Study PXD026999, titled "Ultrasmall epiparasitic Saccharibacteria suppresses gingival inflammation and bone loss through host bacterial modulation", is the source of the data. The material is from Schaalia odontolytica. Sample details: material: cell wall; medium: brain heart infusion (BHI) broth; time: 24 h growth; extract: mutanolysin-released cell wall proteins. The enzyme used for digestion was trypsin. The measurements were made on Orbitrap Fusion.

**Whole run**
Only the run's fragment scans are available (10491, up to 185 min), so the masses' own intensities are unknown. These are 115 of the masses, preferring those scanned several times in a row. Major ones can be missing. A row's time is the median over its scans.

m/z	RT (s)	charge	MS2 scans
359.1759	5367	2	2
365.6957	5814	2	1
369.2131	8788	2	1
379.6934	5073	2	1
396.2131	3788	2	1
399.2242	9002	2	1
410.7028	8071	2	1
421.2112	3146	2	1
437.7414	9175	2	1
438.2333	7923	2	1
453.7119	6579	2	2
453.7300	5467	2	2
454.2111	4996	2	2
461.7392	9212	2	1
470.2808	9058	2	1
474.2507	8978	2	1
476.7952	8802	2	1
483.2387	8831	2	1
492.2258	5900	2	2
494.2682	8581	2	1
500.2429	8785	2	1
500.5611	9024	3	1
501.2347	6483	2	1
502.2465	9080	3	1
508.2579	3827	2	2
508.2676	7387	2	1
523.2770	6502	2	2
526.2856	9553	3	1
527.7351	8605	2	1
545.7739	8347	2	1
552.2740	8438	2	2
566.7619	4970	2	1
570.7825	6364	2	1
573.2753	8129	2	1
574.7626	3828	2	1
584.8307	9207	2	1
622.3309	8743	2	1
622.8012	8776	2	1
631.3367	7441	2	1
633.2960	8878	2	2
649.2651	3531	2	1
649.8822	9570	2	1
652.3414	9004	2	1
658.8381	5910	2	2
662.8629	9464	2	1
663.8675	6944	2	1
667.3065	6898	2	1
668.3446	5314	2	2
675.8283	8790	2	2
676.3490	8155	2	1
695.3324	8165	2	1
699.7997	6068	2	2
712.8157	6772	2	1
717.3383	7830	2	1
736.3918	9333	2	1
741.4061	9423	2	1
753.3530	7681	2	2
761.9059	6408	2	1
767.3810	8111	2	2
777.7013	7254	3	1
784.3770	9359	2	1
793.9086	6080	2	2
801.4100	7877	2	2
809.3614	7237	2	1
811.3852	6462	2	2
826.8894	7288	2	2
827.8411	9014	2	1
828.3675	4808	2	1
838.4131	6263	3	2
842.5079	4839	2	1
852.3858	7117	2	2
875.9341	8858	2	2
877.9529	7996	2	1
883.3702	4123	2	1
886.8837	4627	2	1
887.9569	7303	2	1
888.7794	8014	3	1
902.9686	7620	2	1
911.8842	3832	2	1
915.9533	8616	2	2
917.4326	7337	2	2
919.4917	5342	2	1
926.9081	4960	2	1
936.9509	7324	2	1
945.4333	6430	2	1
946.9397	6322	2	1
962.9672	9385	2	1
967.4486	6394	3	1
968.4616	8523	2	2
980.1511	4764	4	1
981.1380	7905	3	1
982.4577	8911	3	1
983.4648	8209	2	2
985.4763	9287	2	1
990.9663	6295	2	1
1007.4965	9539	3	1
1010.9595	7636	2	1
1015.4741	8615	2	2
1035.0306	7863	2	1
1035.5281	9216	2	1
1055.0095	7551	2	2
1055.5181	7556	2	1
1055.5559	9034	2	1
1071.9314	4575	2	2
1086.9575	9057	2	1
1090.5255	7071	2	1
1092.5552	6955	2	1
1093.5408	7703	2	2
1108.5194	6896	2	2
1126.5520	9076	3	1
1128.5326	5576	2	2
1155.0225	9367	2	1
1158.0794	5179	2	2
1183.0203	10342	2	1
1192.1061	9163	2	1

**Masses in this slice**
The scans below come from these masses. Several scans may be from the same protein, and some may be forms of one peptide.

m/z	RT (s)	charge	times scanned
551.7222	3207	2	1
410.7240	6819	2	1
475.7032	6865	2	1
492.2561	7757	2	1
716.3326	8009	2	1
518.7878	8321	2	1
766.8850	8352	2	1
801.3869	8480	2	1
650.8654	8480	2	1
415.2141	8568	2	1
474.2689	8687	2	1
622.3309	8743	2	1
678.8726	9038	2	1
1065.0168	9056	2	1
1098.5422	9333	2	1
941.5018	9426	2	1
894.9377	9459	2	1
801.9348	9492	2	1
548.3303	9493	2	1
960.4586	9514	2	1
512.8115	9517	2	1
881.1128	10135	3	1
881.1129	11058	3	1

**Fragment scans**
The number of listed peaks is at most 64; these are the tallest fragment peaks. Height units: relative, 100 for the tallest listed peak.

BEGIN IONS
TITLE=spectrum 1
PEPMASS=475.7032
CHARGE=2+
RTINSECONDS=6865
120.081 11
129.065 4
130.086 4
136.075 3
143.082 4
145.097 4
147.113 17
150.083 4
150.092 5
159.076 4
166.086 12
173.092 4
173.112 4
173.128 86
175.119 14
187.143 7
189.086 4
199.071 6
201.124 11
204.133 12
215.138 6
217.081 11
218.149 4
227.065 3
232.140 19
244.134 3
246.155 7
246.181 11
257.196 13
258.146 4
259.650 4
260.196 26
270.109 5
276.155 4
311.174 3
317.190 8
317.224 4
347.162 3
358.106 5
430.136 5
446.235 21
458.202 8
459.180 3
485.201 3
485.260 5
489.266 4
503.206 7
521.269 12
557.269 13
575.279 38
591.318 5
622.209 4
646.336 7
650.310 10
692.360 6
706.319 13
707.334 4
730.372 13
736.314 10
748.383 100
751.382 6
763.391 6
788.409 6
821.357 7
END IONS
Peptide candidates:
1. EDMEEAAR [fairly high, 90%]
Source protein: Homoserine dehydrogenase (FOC40_07390, A0A857A7W9)
Peak annotations: 175.119 = y1, 217.081 = a2, 227.065 = b2-H2O, 246.155 = y2, 317.190 = y3, 358.106 = b3-H2O, 446.235 = y4, 557.269 = y5-H2O, 575.279 = y5, 706.319 = y6, 821.357 = y7

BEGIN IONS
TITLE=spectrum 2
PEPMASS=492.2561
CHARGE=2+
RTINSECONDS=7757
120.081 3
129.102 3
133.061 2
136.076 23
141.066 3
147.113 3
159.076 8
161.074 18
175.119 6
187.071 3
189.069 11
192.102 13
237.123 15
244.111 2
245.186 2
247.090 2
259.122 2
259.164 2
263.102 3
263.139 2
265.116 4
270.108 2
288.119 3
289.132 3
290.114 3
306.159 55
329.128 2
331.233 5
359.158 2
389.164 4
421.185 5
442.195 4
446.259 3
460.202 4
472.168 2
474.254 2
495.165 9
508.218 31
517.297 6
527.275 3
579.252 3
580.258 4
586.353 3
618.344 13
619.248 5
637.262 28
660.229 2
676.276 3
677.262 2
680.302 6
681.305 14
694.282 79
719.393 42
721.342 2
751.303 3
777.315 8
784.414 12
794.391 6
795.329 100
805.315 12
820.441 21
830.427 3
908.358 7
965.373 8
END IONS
Peptide candidates:
1. YTTTADAIK [high, 99%]
Source protein: Fructose-bisphosphate aldolase (APY09_01415, A0A0V8RY95)
Peak annotations: 129.102 = y1-H2O, 136.076 = imm Y, 147.113 = y1, 237.123 = a2, 265.116 = b2, 270.108 = internal TAD-H2O, 288.119 = internal TAD, 331.233 = y3, 359.158 = internal TADA, 389.164 = internal TTAD, 446.259 = y4, 517.297 = y5, 618.344 = y6, 719.393 = y7, 820.441 = y8

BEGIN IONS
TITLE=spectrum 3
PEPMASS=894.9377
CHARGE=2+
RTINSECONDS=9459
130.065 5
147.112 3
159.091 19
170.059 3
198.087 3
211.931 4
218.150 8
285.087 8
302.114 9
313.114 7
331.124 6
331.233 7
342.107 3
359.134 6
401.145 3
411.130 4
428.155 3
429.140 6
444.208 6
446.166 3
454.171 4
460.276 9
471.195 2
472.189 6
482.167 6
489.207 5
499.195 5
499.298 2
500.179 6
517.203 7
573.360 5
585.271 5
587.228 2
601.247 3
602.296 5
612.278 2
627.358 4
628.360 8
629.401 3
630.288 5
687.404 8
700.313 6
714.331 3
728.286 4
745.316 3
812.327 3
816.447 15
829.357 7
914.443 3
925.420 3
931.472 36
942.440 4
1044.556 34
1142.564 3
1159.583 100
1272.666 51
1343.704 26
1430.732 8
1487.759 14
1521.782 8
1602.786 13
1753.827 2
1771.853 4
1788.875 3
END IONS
Peptide candidates:
1. WDGSAIDLDENLEIAK [high, 99%]
Source protein: Fructose-bisphosphate aldolase (APY09_01415, A0A0V8RY95)
Peak annotations: 147.112 = y1, 159.091 = imm W, 218.150 = y2, 302.114 = b2, 331.124 = internal DGSA, 331.233 = y3, 359.134 = b3, 428.155 = b4-H2O, 446.166 = b4, 460.276 = y4, 489.207 = a5, 499.195 = b5-H2O, 517.203 = b5, 573.360 = y5, 602.296 = a6, 612.278 = b6-H2O, 630.288 = b6, 687.404 = y6, 745.316 = b7, 816.447 = y7, 914.443 = y8-NH3, 931.472 = y8, 1044.556 = y9, 1142.564 = y10-NH3, 1159.583 = y10, 1272.666 = y11, 1343.704 = y12, 1430.732 = y13, 1487.759 = y14, 1602.786 = y15

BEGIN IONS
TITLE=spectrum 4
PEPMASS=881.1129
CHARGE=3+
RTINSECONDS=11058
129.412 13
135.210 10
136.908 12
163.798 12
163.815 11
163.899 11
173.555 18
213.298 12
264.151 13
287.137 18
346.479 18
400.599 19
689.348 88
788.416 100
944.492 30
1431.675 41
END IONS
Peptide candidates:
1. ANTILEIEVGAVGGEEDGVVGEINEK [low, 60%]
Source protein: Fructose-bisphosphate aldolase (APY09_01415, A0A0V8RY95), if the peptide is right
Peak annotations: 287.137 = b3, 689.348 = y6, 788.416 = y7, 944.492 = y9, 1431.675 = y14

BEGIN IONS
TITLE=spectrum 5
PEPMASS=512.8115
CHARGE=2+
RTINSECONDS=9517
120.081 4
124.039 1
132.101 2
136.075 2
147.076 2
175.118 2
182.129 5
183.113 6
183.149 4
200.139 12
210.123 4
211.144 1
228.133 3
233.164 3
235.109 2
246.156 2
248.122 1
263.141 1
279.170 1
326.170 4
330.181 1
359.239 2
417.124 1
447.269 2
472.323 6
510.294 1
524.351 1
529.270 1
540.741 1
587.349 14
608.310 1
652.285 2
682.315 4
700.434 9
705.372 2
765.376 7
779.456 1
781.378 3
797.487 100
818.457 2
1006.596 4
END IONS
Peptide candidates:
1. QVPLDIALR [high, 98%]
Source protein: Iron-sulfur cluster carrier protein (APY09_05245, A0A0V8RSF4)
Peak annotations: 175.118 = y1, 183.149 = internal PL-CO, 200.139 = a2, 210.123 = b2-H2O, 211.144 = internal PL, 228.133 = b2, 326.170 = internal PLD, 359.239 = y3, 472.323 = y4, 510.294 = internal PLDIA, 587.349 = y5, 700.434 = y6, 797.487 = y7

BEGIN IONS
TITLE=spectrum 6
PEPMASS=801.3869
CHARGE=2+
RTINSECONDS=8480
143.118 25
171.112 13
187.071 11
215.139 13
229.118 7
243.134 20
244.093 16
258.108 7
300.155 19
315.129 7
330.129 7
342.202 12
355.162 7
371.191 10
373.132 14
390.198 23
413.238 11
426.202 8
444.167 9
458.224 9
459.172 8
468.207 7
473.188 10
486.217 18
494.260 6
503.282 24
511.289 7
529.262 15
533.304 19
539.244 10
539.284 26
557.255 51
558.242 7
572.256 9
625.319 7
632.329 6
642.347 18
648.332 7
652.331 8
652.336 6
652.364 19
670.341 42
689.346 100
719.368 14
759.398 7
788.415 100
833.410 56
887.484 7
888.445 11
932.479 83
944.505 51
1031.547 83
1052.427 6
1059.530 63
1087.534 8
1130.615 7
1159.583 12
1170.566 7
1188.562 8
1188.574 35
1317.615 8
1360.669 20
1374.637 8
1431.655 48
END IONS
Peptide candidates:
1. AVGGEEDGVVGEINEK [high, 99%]
Source protein: Fructose-bisphosphate aldolase (APY09_01415, A0A0V8RY95)
Peak annotations: 143.118 = a2, 171.112 = b2, 244.093 = internal GGE, 300.155 = internal GEI, 371.191 = internal DGVV, 373.132 = internal GGEE, 390.198 = y3, 486.217 = internal EINE, 503.282 = y4, 632.329 = y5, 689.346 = y6, 788.415 = y7, 887.484 = y8, 944.505 = y9, 1059.530 = y10, 1170.566 = y11-H2O, 1188.574 = y11, 1317.615 = y12, 1374.637 = y13, 1431.655 = y14

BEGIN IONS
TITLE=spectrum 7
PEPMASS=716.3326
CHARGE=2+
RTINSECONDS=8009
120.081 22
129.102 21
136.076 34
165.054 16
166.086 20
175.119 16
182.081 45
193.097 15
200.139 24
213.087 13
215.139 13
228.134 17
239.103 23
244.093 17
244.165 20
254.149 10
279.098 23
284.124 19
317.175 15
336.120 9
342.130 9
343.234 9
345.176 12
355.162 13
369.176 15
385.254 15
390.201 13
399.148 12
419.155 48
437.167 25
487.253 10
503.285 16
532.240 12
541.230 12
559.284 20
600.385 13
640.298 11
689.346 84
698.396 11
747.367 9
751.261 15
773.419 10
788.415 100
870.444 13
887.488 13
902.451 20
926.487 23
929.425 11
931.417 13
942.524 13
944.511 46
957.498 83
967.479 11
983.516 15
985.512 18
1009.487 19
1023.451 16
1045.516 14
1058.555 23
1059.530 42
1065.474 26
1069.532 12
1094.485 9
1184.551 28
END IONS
Compared with scan 6, the neutral mass is about 170.11 Da lighter. Recurring here: that scan's y3, y4, y6, y7, y8, y9 and y10.
Peptide candidates:
1. GGEEDGVVGEINEK [high, 99%]
Source protein: Fructose-bisphosphate aldolase (APY09_01415, A0A0V8RY95)
Peak annotations: 129.102 = y1-H2O, 244.093 = b3, 390.201 = y3, 503.285 = y4, 689.346 = y6, 788.415 = y7, 870.444 = y8-NH3, 887.488 = y8, 926.487 = y9-H2O, 944.511 = y9, 1059.530 = y10

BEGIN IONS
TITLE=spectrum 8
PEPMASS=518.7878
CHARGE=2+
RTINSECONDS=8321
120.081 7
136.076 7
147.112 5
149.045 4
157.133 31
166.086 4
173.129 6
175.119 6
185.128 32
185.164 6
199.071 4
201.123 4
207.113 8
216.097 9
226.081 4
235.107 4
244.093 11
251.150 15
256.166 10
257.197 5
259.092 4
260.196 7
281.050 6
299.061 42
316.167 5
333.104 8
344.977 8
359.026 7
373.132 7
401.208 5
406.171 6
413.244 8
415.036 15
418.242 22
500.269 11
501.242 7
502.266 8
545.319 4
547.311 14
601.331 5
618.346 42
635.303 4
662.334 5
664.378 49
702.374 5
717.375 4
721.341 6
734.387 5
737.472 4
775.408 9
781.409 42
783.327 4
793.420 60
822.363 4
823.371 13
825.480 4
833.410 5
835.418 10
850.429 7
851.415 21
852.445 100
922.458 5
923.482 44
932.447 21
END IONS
Peptide candidates:
1. LAAYATEVAK [high, 99%]
Source protein: Fructose-bisphosphate aldolase (APY09_01415, A0A0V8RY95)
Peak annotations: 136.076 = imm Y, 147.112 = y1, 157.133 = a2, 185.128 = b2, 201.123 = y2-NH3, 207.113 = internal AY-CO, 235.107 = internal AY, 256.166 = b3, 547.311 = y5, 618.346 = y6, 781.409 = y7, 835.418 = y8-NH3, 852.445 = y8, 923.482 = y9

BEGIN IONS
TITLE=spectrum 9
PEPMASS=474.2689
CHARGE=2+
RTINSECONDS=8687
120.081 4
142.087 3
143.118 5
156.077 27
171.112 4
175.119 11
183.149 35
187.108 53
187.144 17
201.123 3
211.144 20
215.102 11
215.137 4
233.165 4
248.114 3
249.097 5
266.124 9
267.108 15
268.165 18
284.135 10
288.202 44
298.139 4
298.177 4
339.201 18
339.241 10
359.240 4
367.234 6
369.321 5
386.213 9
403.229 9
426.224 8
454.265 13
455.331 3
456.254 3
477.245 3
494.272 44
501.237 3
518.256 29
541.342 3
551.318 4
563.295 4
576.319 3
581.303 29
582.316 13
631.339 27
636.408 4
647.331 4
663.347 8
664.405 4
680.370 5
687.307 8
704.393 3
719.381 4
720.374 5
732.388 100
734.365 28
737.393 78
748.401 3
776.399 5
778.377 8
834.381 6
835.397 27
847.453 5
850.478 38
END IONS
Peptide candidates:
1. PLGVSPIQH [high, 99%]
Source protein: Iron-sulfur cluster carrier protein (APY09_05245, A0A0V8RSF4)
Peak annotations: 143.118 = internal LG-CO, 156.077 = y1, 171.112 = internal LG, 183.149 = a2, 187.108 = internal VS, 211.144 = b2, 266.124 = y2-H2O, 267.108 = y2-NH3, 268.165 = b3, 284.135 = y2, 298.177 = internal SPI, 339.201 = internal PIQ, 339.241 = a4, 367.234 = b4, 454.265 = b5, 477.245 = y4-NH3, 494.272 = y4, 551.318 = b6, 563.295 = y5-H2O, 581.303 = y5, 636.408 = a7, 663.347 = y6-NH3, 664.405 = b7, 680.370 = y6, 719.381 = y7-H2O, 720.374 = y7-NH3, 737.393 = y7, 850.478 = y8

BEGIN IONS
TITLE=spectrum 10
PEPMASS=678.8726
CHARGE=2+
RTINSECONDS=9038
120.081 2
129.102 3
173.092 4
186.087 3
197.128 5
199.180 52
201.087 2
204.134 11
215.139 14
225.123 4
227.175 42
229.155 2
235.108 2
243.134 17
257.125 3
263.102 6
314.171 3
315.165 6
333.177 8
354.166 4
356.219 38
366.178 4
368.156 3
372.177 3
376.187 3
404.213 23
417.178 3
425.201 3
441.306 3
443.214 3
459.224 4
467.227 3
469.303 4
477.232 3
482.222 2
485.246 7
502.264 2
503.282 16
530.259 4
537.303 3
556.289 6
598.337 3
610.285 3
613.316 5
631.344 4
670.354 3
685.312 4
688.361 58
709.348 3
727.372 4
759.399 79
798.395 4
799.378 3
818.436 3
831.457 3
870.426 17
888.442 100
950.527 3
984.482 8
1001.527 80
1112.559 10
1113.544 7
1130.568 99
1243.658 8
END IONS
Peptide candidates:
1. LLEIEAGQVAEGK [high, 99%]
Source protein: Fructose-bisphosphate aldolase (APY09_01415, A0A0V8RY95)
Peak annotations: 129.102 = y1-H2O, 173.092 = internal EA-CO, 186.087 = internal GQ, 199.180 = a2, 201.087 = internal EA, 204.134 = y2, 215.139 = internal LE-CO, 225.123 = internal LE-H2O, 227.175 = b2, 243.134 = internal LE, 257.125 = internal AGQ, 314.171 = internal IEA, 315.165 = y3-H2O, 333.177 = y3, 354.166 = internal EIE-H2O, 356.219 = b3, 372.177 = internal EIE, 404.213 = y4, 441.306 = a4, 443.214 = internal EIEA, 469.303 = b4, 503.282 = y5, 631.344 = y6, 670.354 = parent-NH3^2, 688.361 = y7, 759.399 = y8, 870.426 = y9-H2O, 888.442 = y9, 1001.527 = y10, 1112.559 = y11-H2O, 1113.544 = y11-NH3, 1130.568 = y11, 1243.658 = y12

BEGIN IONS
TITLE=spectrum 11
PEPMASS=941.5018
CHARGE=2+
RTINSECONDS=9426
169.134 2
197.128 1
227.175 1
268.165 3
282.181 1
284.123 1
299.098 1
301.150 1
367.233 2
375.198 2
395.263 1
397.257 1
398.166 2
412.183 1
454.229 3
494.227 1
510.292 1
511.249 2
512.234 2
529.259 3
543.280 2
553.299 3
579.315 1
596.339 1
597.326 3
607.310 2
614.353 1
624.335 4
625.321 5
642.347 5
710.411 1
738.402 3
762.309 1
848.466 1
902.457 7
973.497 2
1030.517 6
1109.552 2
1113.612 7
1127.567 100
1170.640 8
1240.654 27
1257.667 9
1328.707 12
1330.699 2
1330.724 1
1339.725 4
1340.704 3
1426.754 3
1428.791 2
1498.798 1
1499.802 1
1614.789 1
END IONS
Peptide candidates:
1. GEPVAVASGPAAEELTALAK with an M+1 precursor [fairly high, 90%]
Source protein: Iron-sulfur cluster carrier protein (APY09_05245, A0A0V8RSF4)
Peak annotations: 268.165 = internal PVA, 284.123 = b3, 367.233 = internal PVAV, 454.229 = b5, 553.299 = b6, 596.339 = a7, 624.335 = b7, 1113.612 = y11, 1170.640 = y12, 1257.667 = y13, 1328.707 = y14, 1498.798 = y16, 1499.802 = y16 M+1

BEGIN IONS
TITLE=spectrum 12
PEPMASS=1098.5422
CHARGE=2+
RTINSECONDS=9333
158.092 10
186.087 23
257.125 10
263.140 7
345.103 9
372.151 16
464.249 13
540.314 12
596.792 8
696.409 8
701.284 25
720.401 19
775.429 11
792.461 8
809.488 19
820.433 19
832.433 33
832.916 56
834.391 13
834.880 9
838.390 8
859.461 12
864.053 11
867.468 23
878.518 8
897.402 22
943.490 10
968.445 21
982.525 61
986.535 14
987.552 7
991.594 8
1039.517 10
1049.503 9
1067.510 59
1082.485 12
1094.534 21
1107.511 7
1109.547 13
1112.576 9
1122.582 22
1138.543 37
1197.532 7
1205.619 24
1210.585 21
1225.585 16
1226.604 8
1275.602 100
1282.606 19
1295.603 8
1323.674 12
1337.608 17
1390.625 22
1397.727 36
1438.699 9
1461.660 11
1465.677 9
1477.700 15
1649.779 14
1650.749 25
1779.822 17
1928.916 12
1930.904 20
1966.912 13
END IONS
Peptide candidates:
1. EGGDRGEPVAVASGPAAEELTAL [fairly high, 90%]
Source protein: Iron-sulfur cluster carrier protein (APY09_05245, A0A0V8RSF4)
Peak annotations: 701.284 = b7, 897.402 = b9, 968.445 = b10, 1039.517 = a11, 1049.503 = b11-H2O, 1067.510 = b11, 1138.543 = b12, 1225.585 = b13, 1282.606 = b14, 1650.749 = b18, 1779.822 = b19

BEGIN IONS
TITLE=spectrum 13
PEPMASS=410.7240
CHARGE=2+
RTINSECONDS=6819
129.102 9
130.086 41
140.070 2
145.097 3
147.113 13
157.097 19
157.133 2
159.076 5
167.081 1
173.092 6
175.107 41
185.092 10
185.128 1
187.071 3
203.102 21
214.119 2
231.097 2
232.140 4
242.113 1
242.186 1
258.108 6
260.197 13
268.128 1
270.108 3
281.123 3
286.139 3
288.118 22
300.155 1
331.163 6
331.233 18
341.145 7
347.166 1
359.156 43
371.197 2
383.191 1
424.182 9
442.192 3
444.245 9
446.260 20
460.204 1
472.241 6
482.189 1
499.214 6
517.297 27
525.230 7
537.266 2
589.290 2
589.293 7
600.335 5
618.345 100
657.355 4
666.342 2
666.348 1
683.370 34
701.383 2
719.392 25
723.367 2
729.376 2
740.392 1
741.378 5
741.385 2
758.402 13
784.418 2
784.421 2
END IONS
Relative to scan 2, this peptide measures about 163.06 Da lighter. Shared peaks include that scan's y1, y3, y4, y5, y6 and y7.
Peptide candidates:
1. TTTADAIK [high, 99%]
Source protein: Fructose-bisphosphate aldolase (APY09_01415, A0A0V8RY95)
Peak annotations: 129.102 = y1-H2O, 130.086 = y1-NH3, 145.097 = internal TA-CO, 147.113 = y1, 157.133 = internal AI-CO, 159.076 = internal AD-CO, 173.092 = internal TA, 175.107 = a2, 185.092 = b2-H2O, 185.128 = internal AI, 187.071 = internal AD, 203.102 = b2, 242.186 = y2-H2O, 258.108 = internal ADA, 260.197 = y2, 270.108 = internal TAD-H2O, 286.139 = b3-H2O, 288.118 = internal TAD, 300.155 = internal DAI, 331.233 = y3, 359.156 = internal TADA, 446.260 = y4, 517.297 = y5, 600.335 = y6-H2O, 618.345 = y6, 701.383 = y7-H2O, 719.392 = y7

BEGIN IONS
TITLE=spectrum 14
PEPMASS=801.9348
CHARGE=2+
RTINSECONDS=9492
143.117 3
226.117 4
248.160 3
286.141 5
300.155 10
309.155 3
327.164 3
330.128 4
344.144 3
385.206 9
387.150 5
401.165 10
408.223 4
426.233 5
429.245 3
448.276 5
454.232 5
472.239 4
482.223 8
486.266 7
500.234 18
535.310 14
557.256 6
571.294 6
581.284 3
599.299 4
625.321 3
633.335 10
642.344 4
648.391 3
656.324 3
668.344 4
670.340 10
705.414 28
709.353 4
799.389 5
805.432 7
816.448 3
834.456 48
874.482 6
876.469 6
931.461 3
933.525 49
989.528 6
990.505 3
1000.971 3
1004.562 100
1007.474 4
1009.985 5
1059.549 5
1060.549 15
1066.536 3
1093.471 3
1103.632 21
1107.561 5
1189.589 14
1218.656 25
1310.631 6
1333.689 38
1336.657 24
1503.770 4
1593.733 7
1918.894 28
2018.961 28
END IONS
Peptide candidates:
1. VGIDDVAVEGISSITK [high, 99%]
Source protein: Homoserine dehydrogenase (FOC40_07390, A0A857A7W9)
Peak annotations: 248.160 = y2, 286.141 = internal GID, 300.155 = internal AVE, 330.128 = internal DDV, 344.144 = internal IDD, 385.206 = b4, 401.165 = internal GIDD, 448.276 = y4, 472.239 = a5, 482.223 = b5-H2O, 500.234 = b5, 535.310 = y5, 599.299 = b6, 642.344 = a7, 648.391 = y6, 670.340 = b7, 705.414 = y7, 816.448 = y8-H2O, 834.456 = y8, 933.525 = y9, 1004.562 = y10, 1103.632 = y11, 1218.656 = y12, 1333.689 = y13

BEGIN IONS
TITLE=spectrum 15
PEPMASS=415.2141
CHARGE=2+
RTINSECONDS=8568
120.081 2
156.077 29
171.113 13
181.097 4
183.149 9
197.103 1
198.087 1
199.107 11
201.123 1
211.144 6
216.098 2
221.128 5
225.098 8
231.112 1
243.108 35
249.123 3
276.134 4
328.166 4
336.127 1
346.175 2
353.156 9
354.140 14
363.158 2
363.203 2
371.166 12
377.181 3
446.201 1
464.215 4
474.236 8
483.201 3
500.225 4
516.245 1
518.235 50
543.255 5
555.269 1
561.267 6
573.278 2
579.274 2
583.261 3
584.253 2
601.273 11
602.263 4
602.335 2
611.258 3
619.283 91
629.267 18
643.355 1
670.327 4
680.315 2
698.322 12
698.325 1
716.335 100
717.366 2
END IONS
Peptide candidates:
1. LPTFQSH [high, 99%]
Source protein: Fructose-bisphosphate aldolase (APY09_01415, A0A0V8RY95)
Peak annotations: 120.081 = imm F, 156.077 = y1, 171.113 = internal PT-CO, 181.097 = internal PT-H2O, 183.149 = a2, 198.087 = internal QS-H2O, 199.107 = internal PT, 211.144 = b2, 216.098 = internal QS, 221.128 = internal TF-CO, 225.098 = y2-H2O, 231.112 = internal TF-H2O, 243.108 = y2, 249.123 = internal TF, 276.134 = internal FQ, 328.166 = internal PTF-H2O, 346.175 = internal PTF, 353.156 = y3-H2O, 354.140 = y3-NH3, 371.166 = y3, 377.181 = internal TFQ, 464.215 = internal TFQS, 474.236 = internal PTFQ, 500.225 = y4-H2O, 518.235 = y4, 561.267 = internal PTFQS, 601.273 = y5-H2O, 619.283 = y5, 698.325 = y6-H2O, 716.335 = y6

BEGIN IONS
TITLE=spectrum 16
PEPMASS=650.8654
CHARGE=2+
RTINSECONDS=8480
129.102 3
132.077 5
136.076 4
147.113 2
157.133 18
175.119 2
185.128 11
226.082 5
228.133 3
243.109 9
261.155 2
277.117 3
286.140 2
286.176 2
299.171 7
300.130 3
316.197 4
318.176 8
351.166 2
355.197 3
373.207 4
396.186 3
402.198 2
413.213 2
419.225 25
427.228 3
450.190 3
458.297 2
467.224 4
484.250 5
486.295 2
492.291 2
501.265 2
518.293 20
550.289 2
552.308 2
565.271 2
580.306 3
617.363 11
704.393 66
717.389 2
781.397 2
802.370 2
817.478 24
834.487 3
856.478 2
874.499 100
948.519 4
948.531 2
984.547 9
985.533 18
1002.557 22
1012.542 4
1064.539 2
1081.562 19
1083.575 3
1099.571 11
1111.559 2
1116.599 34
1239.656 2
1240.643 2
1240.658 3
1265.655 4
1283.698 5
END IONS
Peptide candidates:
1. ALNQGISVVTGNK [high, 99%]
Source protein: Homoserine dehydrogenase (FOC40_07390, A0A857A7W9)
Peak annotations: 129.102 = y1-H2O, 147.113 = y1, 157.133 = a2, 185.128 = b2, 228.133 = internal LN, 243.109 = internal NQ, 261.155 = y2, 286.176 = internal SVV, 299.171 = b3, 300.130 = internal NQG, 318.176 = y3, 402.198 = y4-NH3, 413.213 = internal LNQG, 419.225 = y4, 427.228 = b4, 467.224 = b5-NH3, 484.250 = b5, 501.265 = y5-NH3, 518.293 = y5, 550.289 = y11-NH3^2, 580.306 = b6-NH3, 617.363 = y6, 704.393 = y7, 817.478 = y8, 874.499 = y9, 984.547 = y10-H2O, 985.533 = y10-NH3, 1002.557 = y10, 1099.571 = y11-NH3, 1116.599 = y11

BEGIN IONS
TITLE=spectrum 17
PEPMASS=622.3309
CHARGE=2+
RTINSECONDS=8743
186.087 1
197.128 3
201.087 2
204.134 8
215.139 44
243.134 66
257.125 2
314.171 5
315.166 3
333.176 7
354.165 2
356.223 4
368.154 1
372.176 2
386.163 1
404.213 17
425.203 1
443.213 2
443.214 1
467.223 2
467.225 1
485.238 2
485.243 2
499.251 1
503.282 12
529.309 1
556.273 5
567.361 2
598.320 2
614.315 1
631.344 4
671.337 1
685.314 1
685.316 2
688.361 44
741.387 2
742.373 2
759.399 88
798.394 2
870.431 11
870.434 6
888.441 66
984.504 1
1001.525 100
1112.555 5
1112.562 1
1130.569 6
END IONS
Compared with scan 10, the neutral mass is about 113.08 Da lighter. Recurring here: scan 10's y4, y5, y6, y7, y8, y9, y10 and y11. Shifted by that mass: that scan's b3 to 243.134 (b2 here).
Peptide candidates:
1. LEIEAGQVAEGK [high, 99%]
Source protein: Fructose-bisphosphate aldolase (APY09_01415, A0A0V8RY95)
Peak annotations: 186.087 = internal GQ, 201.087 = internal EA, 204.134 = y2, 215.139 = a2, 243.134 = b2, 257.125 = internal AGQ, 314.171 = internal IEA, 315.166 = y3-H2O, 333.176 = y3, 354.165 = internal EIE-H2O, 372.176 = internal EIE, 386.163 = internal EAGQ, 404.213 = y4, 443.213 = internal EIEA, 503.282 = y5, 614.315 = y6-NH3, 631.344 = y6, 671.337 = y7-NH3, 688.361 = y7, 742.373 = y8-NH3, 759.399 = y8, 870.431 = y9-H2O, 888.441 = y9, 984.504 = y10-NH3, 1001.525 = y10, 1112.555 = y11-H2O, 1130.569 = y11

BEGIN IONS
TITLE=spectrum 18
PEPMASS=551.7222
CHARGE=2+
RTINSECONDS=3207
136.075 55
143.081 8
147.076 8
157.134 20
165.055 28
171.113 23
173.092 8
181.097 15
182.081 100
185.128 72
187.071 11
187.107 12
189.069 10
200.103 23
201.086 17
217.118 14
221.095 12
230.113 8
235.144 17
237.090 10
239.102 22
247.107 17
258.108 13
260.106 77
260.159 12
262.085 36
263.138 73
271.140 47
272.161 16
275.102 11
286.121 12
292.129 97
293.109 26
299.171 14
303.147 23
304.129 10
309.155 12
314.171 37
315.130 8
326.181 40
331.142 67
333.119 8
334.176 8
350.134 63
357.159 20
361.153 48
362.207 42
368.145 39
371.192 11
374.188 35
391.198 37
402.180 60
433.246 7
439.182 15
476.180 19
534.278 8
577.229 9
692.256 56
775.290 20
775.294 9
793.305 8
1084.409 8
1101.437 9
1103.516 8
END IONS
Peptide candidates:
1. M[Oxidation]NVDTDTQY [high, 99%]
Source protein: Fructose-bisphosphate aldolase (APY09_01415, A0A0V8RY95)
Peak annotations: 136.075 = imm Y, 182.081 = y1, 262.085 = b2, 292.129 = y2-H2O, 293.109 = y2-NH3, 361.153 = b3, 476.180 = b4, 577.229 = b5, 692.256 = b6, 775.294 = b7-H2O, 793.305 = b7

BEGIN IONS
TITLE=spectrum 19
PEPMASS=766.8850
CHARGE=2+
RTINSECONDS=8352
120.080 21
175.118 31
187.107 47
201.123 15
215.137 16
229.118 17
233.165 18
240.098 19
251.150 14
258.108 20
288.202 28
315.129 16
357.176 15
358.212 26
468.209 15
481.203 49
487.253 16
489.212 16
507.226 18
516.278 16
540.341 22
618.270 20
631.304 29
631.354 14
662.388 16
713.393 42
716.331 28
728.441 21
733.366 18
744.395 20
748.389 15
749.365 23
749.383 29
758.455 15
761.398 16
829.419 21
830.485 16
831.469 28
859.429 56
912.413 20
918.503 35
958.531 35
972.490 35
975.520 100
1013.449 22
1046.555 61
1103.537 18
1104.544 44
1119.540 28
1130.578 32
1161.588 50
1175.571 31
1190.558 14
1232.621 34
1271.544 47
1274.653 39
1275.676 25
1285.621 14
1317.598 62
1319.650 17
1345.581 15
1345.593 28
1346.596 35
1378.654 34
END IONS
Peptide candidates:
1. EQLDAGSSLQQSLR with an M+1 precursor [fairly high, 90%]
Source protein: Glycosyl transferase family 2 (APY09_05550, A0A0V8RT74)
Peak annotations: 175.118 = y1, 240.098 = b2-H2O, 258.108 = b2, 288.202 = y2, 357.176 = internal QLD, 358.212 = y3-NH3, 468.209 = b4-H2O, 631.354 = y5, 831.469 = y7, 918.503 = y8, 975.520 = y9, 1046.555 = y10, 1161.588 = y11, 1274.653 = y12

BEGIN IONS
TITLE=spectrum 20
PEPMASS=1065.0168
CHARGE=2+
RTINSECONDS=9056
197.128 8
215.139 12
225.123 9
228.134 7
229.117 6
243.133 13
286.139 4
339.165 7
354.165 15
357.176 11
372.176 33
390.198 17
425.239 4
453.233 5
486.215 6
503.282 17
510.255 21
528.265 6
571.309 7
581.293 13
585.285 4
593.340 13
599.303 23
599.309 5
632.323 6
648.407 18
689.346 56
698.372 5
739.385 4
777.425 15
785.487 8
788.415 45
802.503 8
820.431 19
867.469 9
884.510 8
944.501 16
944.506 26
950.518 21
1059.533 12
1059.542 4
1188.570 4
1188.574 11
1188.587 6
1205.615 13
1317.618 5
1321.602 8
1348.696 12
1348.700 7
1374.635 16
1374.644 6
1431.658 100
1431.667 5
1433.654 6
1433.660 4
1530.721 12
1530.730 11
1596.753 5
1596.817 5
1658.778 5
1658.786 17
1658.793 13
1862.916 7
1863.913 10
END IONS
Compared with scan 6, the neutral mass is about 527.26 Da heavier. Shared peaks include that scan's y6, y7, y9, y10, y11, y12, y13 and y14. Shifted by that mass: that scan's b2 to 698.372 (b7 here).
Peptide candidates:
1. EIEVGAVGGEEDGVVGEINEK [high, 99%]
Source protein: Fructose-bisphosphate aldolase (APY09_01415, A0A0V8RY95)
Peak annotations: 215.139 = a2, 225.123 = b2-H2O, 228.134 = internal IN, 229.117 = internal EV, 243.133 = b2, 286.139 = internal EVG, 339.165 = internal EIN-H2O, 354.165 = b3-H2O, 357.176 = internal EIN, 372.176 = b3, 390.198 = y3, 453.233 = b4-H2O, 503.282 = y4, 510.255 = b5-H2O, 528.265 = b5, 571.309 = a6, 581.293 = b6-H2O, 599.303 = b6, 632.323 = y5, 689.346 = y6, 698.372 = b7, 788.415 = y7, 944.506 = y9, 1059.533 = y10, 1188.574 = y11, 1317.618 = y12, 1374.635 = y13, 1431.658 = y14, 1530.730 = y15, 1658.786 = y17

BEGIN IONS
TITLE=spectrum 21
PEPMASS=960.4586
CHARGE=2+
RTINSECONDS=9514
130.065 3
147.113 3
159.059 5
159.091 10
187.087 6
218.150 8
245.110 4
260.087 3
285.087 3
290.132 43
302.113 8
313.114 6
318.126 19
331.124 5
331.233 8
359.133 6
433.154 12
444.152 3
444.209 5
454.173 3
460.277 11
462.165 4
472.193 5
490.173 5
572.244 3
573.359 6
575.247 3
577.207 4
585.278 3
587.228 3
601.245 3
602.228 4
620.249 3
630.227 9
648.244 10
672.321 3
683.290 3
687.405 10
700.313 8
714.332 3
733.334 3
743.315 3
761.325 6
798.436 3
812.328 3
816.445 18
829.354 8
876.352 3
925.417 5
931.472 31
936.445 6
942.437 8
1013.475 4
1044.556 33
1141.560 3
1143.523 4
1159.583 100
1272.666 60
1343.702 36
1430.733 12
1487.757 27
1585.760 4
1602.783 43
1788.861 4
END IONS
Relative to scan 3, the neutral mass is about 131.04 Da heavier. Recurring here: scan 3's y8, y9, y10, y11, y12, y13, y14 and y15. Moved by the same mass: that scan's b2 to 433.154 (b3 here), b3 to 490.173 (b4 here), b4 to 577.207 (b5 here), b5 to 648.244 (b6 here), b6 to 761.325 (b7 here).
Peptide candidates:
1. MWDGSAIDLDENLEIAK [high, 99%]
Source protein: Fructose-bisphosphate aldolase (APY09_01415, A0A0V8RY95)
Peak annotations: 147.113 = y1, 159.091 = imm W, 218.150 = y2, 260.087 = internal DGS, 290.132 = a2, 302.113 = internal WD, 318.126 = b2, 331.124 = internal DGSA, 331.233 = y3, 359.133 = internal WDG, 433.154 = b3, 460.277 = y4, 490.173 = b4, 573.359 = y5, 577.207 = b5, 620.249 = a6, 630.227 = b6-H2O, 648.244 = b6, 687.405 = y6, 733.334 = a7, 743.315 = b7-H2O, 761.325 = b7, 798.436 = y7-H2O, 816.445 = y7, 876.352 = b8, 931.472 = y8, 1044.556 = y9, 1159.583 = y10, 1272.666 = y11, 1343.702 = y12, 1430.733 = y13, 1487.757 = y14, 1585.760 = y15-NH3, 1602.783 = y15, 1788.861 = y16

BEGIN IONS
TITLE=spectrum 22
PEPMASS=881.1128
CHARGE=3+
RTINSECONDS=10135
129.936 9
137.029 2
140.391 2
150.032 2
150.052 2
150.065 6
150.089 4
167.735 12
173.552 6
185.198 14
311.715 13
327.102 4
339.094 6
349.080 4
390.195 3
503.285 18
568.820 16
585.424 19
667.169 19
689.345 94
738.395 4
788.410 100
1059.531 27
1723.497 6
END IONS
Relative to scan 20, the neutral mass is about 512.30 Da heavier. The peaks in common include that scan's y3, y4, y6, y7 and y10.
Peptide candidates:
1. ANTILEIEVGAVGGEEDGVVGEINEK [low, 60%]
Source protein: Fructose-bisphosphate aldolase (APY09_01415, A0A0V8RY95), if the peptide is right
Peak annotations: 390.195 = y3, 503.285 = y4, 689.345 = y6, 738.395 = b7-NH3, 788.410 = y7, 1059.531 = y10

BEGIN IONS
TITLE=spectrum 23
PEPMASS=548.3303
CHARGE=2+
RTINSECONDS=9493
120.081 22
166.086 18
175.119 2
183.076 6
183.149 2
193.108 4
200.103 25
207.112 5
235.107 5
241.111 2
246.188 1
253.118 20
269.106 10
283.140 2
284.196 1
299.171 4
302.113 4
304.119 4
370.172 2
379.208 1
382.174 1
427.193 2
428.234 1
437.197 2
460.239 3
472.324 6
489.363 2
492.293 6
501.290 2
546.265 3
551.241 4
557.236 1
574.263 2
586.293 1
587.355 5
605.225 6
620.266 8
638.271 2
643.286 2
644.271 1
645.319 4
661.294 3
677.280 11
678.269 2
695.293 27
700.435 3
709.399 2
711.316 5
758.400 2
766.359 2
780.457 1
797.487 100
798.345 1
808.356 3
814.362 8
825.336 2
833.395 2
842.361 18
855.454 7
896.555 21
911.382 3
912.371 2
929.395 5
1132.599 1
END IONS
Relative to scan 5, the neutral mass is about 71.04 Da heavier. Shared peaks include that scan's y1, y4, y5, y6 and y7. Moved by the same mass: scan 5's b2 to 299.171 (b3 here).
Peptide candidates:
1. AQVPLDIALR [high, 99%]
Source protein: Iron-sulfur cluster carrier protein (APY09_05245, A0A0V8RSF4)
Peak annotations: 175.119 = y1, 183.076 = b2-NH3, 200.103 = b2, 299.171 = b3, 472.324 = y4, 587.355 = y5, 700.435 = y6, 780.457 = y7-NH3, 797.487 = y7, 896.555 = y8

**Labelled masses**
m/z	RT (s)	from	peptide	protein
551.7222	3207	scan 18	M[Oxidation]NVDTDTQY	Fructose-bisphosphate aldolase (A0A0V8RY95)
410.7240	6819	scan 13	TTTADAIK	Fructose-bisphosphate aldolase (A0A0V8RY95)
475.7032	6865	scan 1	EDMEEAAR	Homoserine dehydrogenase (A0A857A7W9)
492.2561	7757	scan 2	YTTTADAIK	Fructose-bisphosphate aldolase (A0A0V8RY95)
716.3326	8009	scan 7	GGEEDGVVGEINEK	Fructose-bisphosphate aldolase (A0A0V8RY95)
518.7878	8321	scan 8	LAAYATEVAK	Fructose-bisphosphate aldolase (A0A0V8RY95)
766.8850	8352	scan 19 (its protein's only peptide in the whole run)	EQLDAGSSLQQSLR with an M+1 precursor	Glycosyl transferase family 2 (A0A0V8RT74) (rests on one peptide)
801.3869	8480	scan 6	AVGGEEDGVVGEINEK	Fructose-bisphosphate aldolase (A0A0V8RY95)
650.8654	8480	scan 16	ALNQGISVVTGNK	Homoserine dehydrogenase (A0A857A7W9)
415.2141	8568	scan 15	LPTFQSH	Fructose-bisphosphate aldolase (A0A0V8RY95)
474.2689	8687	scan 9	PLGVSPIQH	Iron-sulfur cluster carrier protein (A0A0V8RSF4)
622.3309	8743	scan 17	LEIEAGQVAEGK	Fructose-bisphosphate aldolase (A0A0V8RY95)
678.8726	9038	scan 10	LLEIEAGQVAEGK	Fructose-bisphosphate aldolase (A0A0V8RY95)
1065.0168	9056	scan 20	EIEVGAVGGEEDGVVGEINEK	Fructose-bisphosphate aldolase (A0A0V8RY95)
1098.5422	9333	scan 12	EGGDRGEPVAVASGPAAEELTAL	Iron-sulfur cluster carrier protein (A0A0V8RSF4)
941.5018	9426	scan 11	GEPVAVASGPAAEELTALAK with an M+1 precursor	Iron-sulfur cluster carrier protein (A0A0V8RSF4)
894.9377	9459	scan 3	WDGSAIDLDENLEIAK	Fructose-bisphosphate aldolase (A0A0V8RY95)
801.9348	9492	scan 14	VGIDDVAVEGISSITK	Homoserine dehydrogenase (A0A857A7W9)
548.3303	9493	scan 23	AQVPLDIALR	Iron-sulfur cluster carrier protein (A0A0V8RSF4)
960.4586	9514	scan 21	MWDGSAIDLDENLEIAK	Fructose-bisphosphate aldolase (A0A0V8RY95)
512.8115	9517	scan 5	QVPLDIALR	Iron-sulfur cluster carrier protein (A0A0V8RSF4)
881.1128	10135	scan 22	ANTILEIEVGAVGGEEDGVVGEINEK (uncertain)	Fructose-bisphosphate aldolase (A0A0V8RY95), if the peptide is right
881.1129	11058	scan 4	ANTILEIEVGAVGGEEDGVVGEINEK (uncertain)	Fructose-bisphosphate aldolase (A0A0V8RY95), if the peptide is right

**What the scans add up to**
- Scans 1, 14 and 16: 3 peptides of Homoserine dehydrogenase (FOC40_07390, A0A857A7W9). These scans cover residues 95-107 and 220-243 of its 435 residues.
- Scans 2, 3, 6, 7, 8, 10, 13, 15, 17, 18, 20 and 21: 12 peptides of Fructose-bisphosphate aldolase (APY09_01415, A0A0V8RY95). These scans cover residues 75-84, 109-145, 159-179, 181-189 and 271-279 of its 341 residues. Scans 4 and 22 may belong here too.
- Scans 5, 9, 11, 12 and 23: 5 peptides of Iron-sulfur cluster carrier protein (APY09_05245, A0A0V8RSF4). These scans cover residues 321-355 and 368-376 of its 376 residues.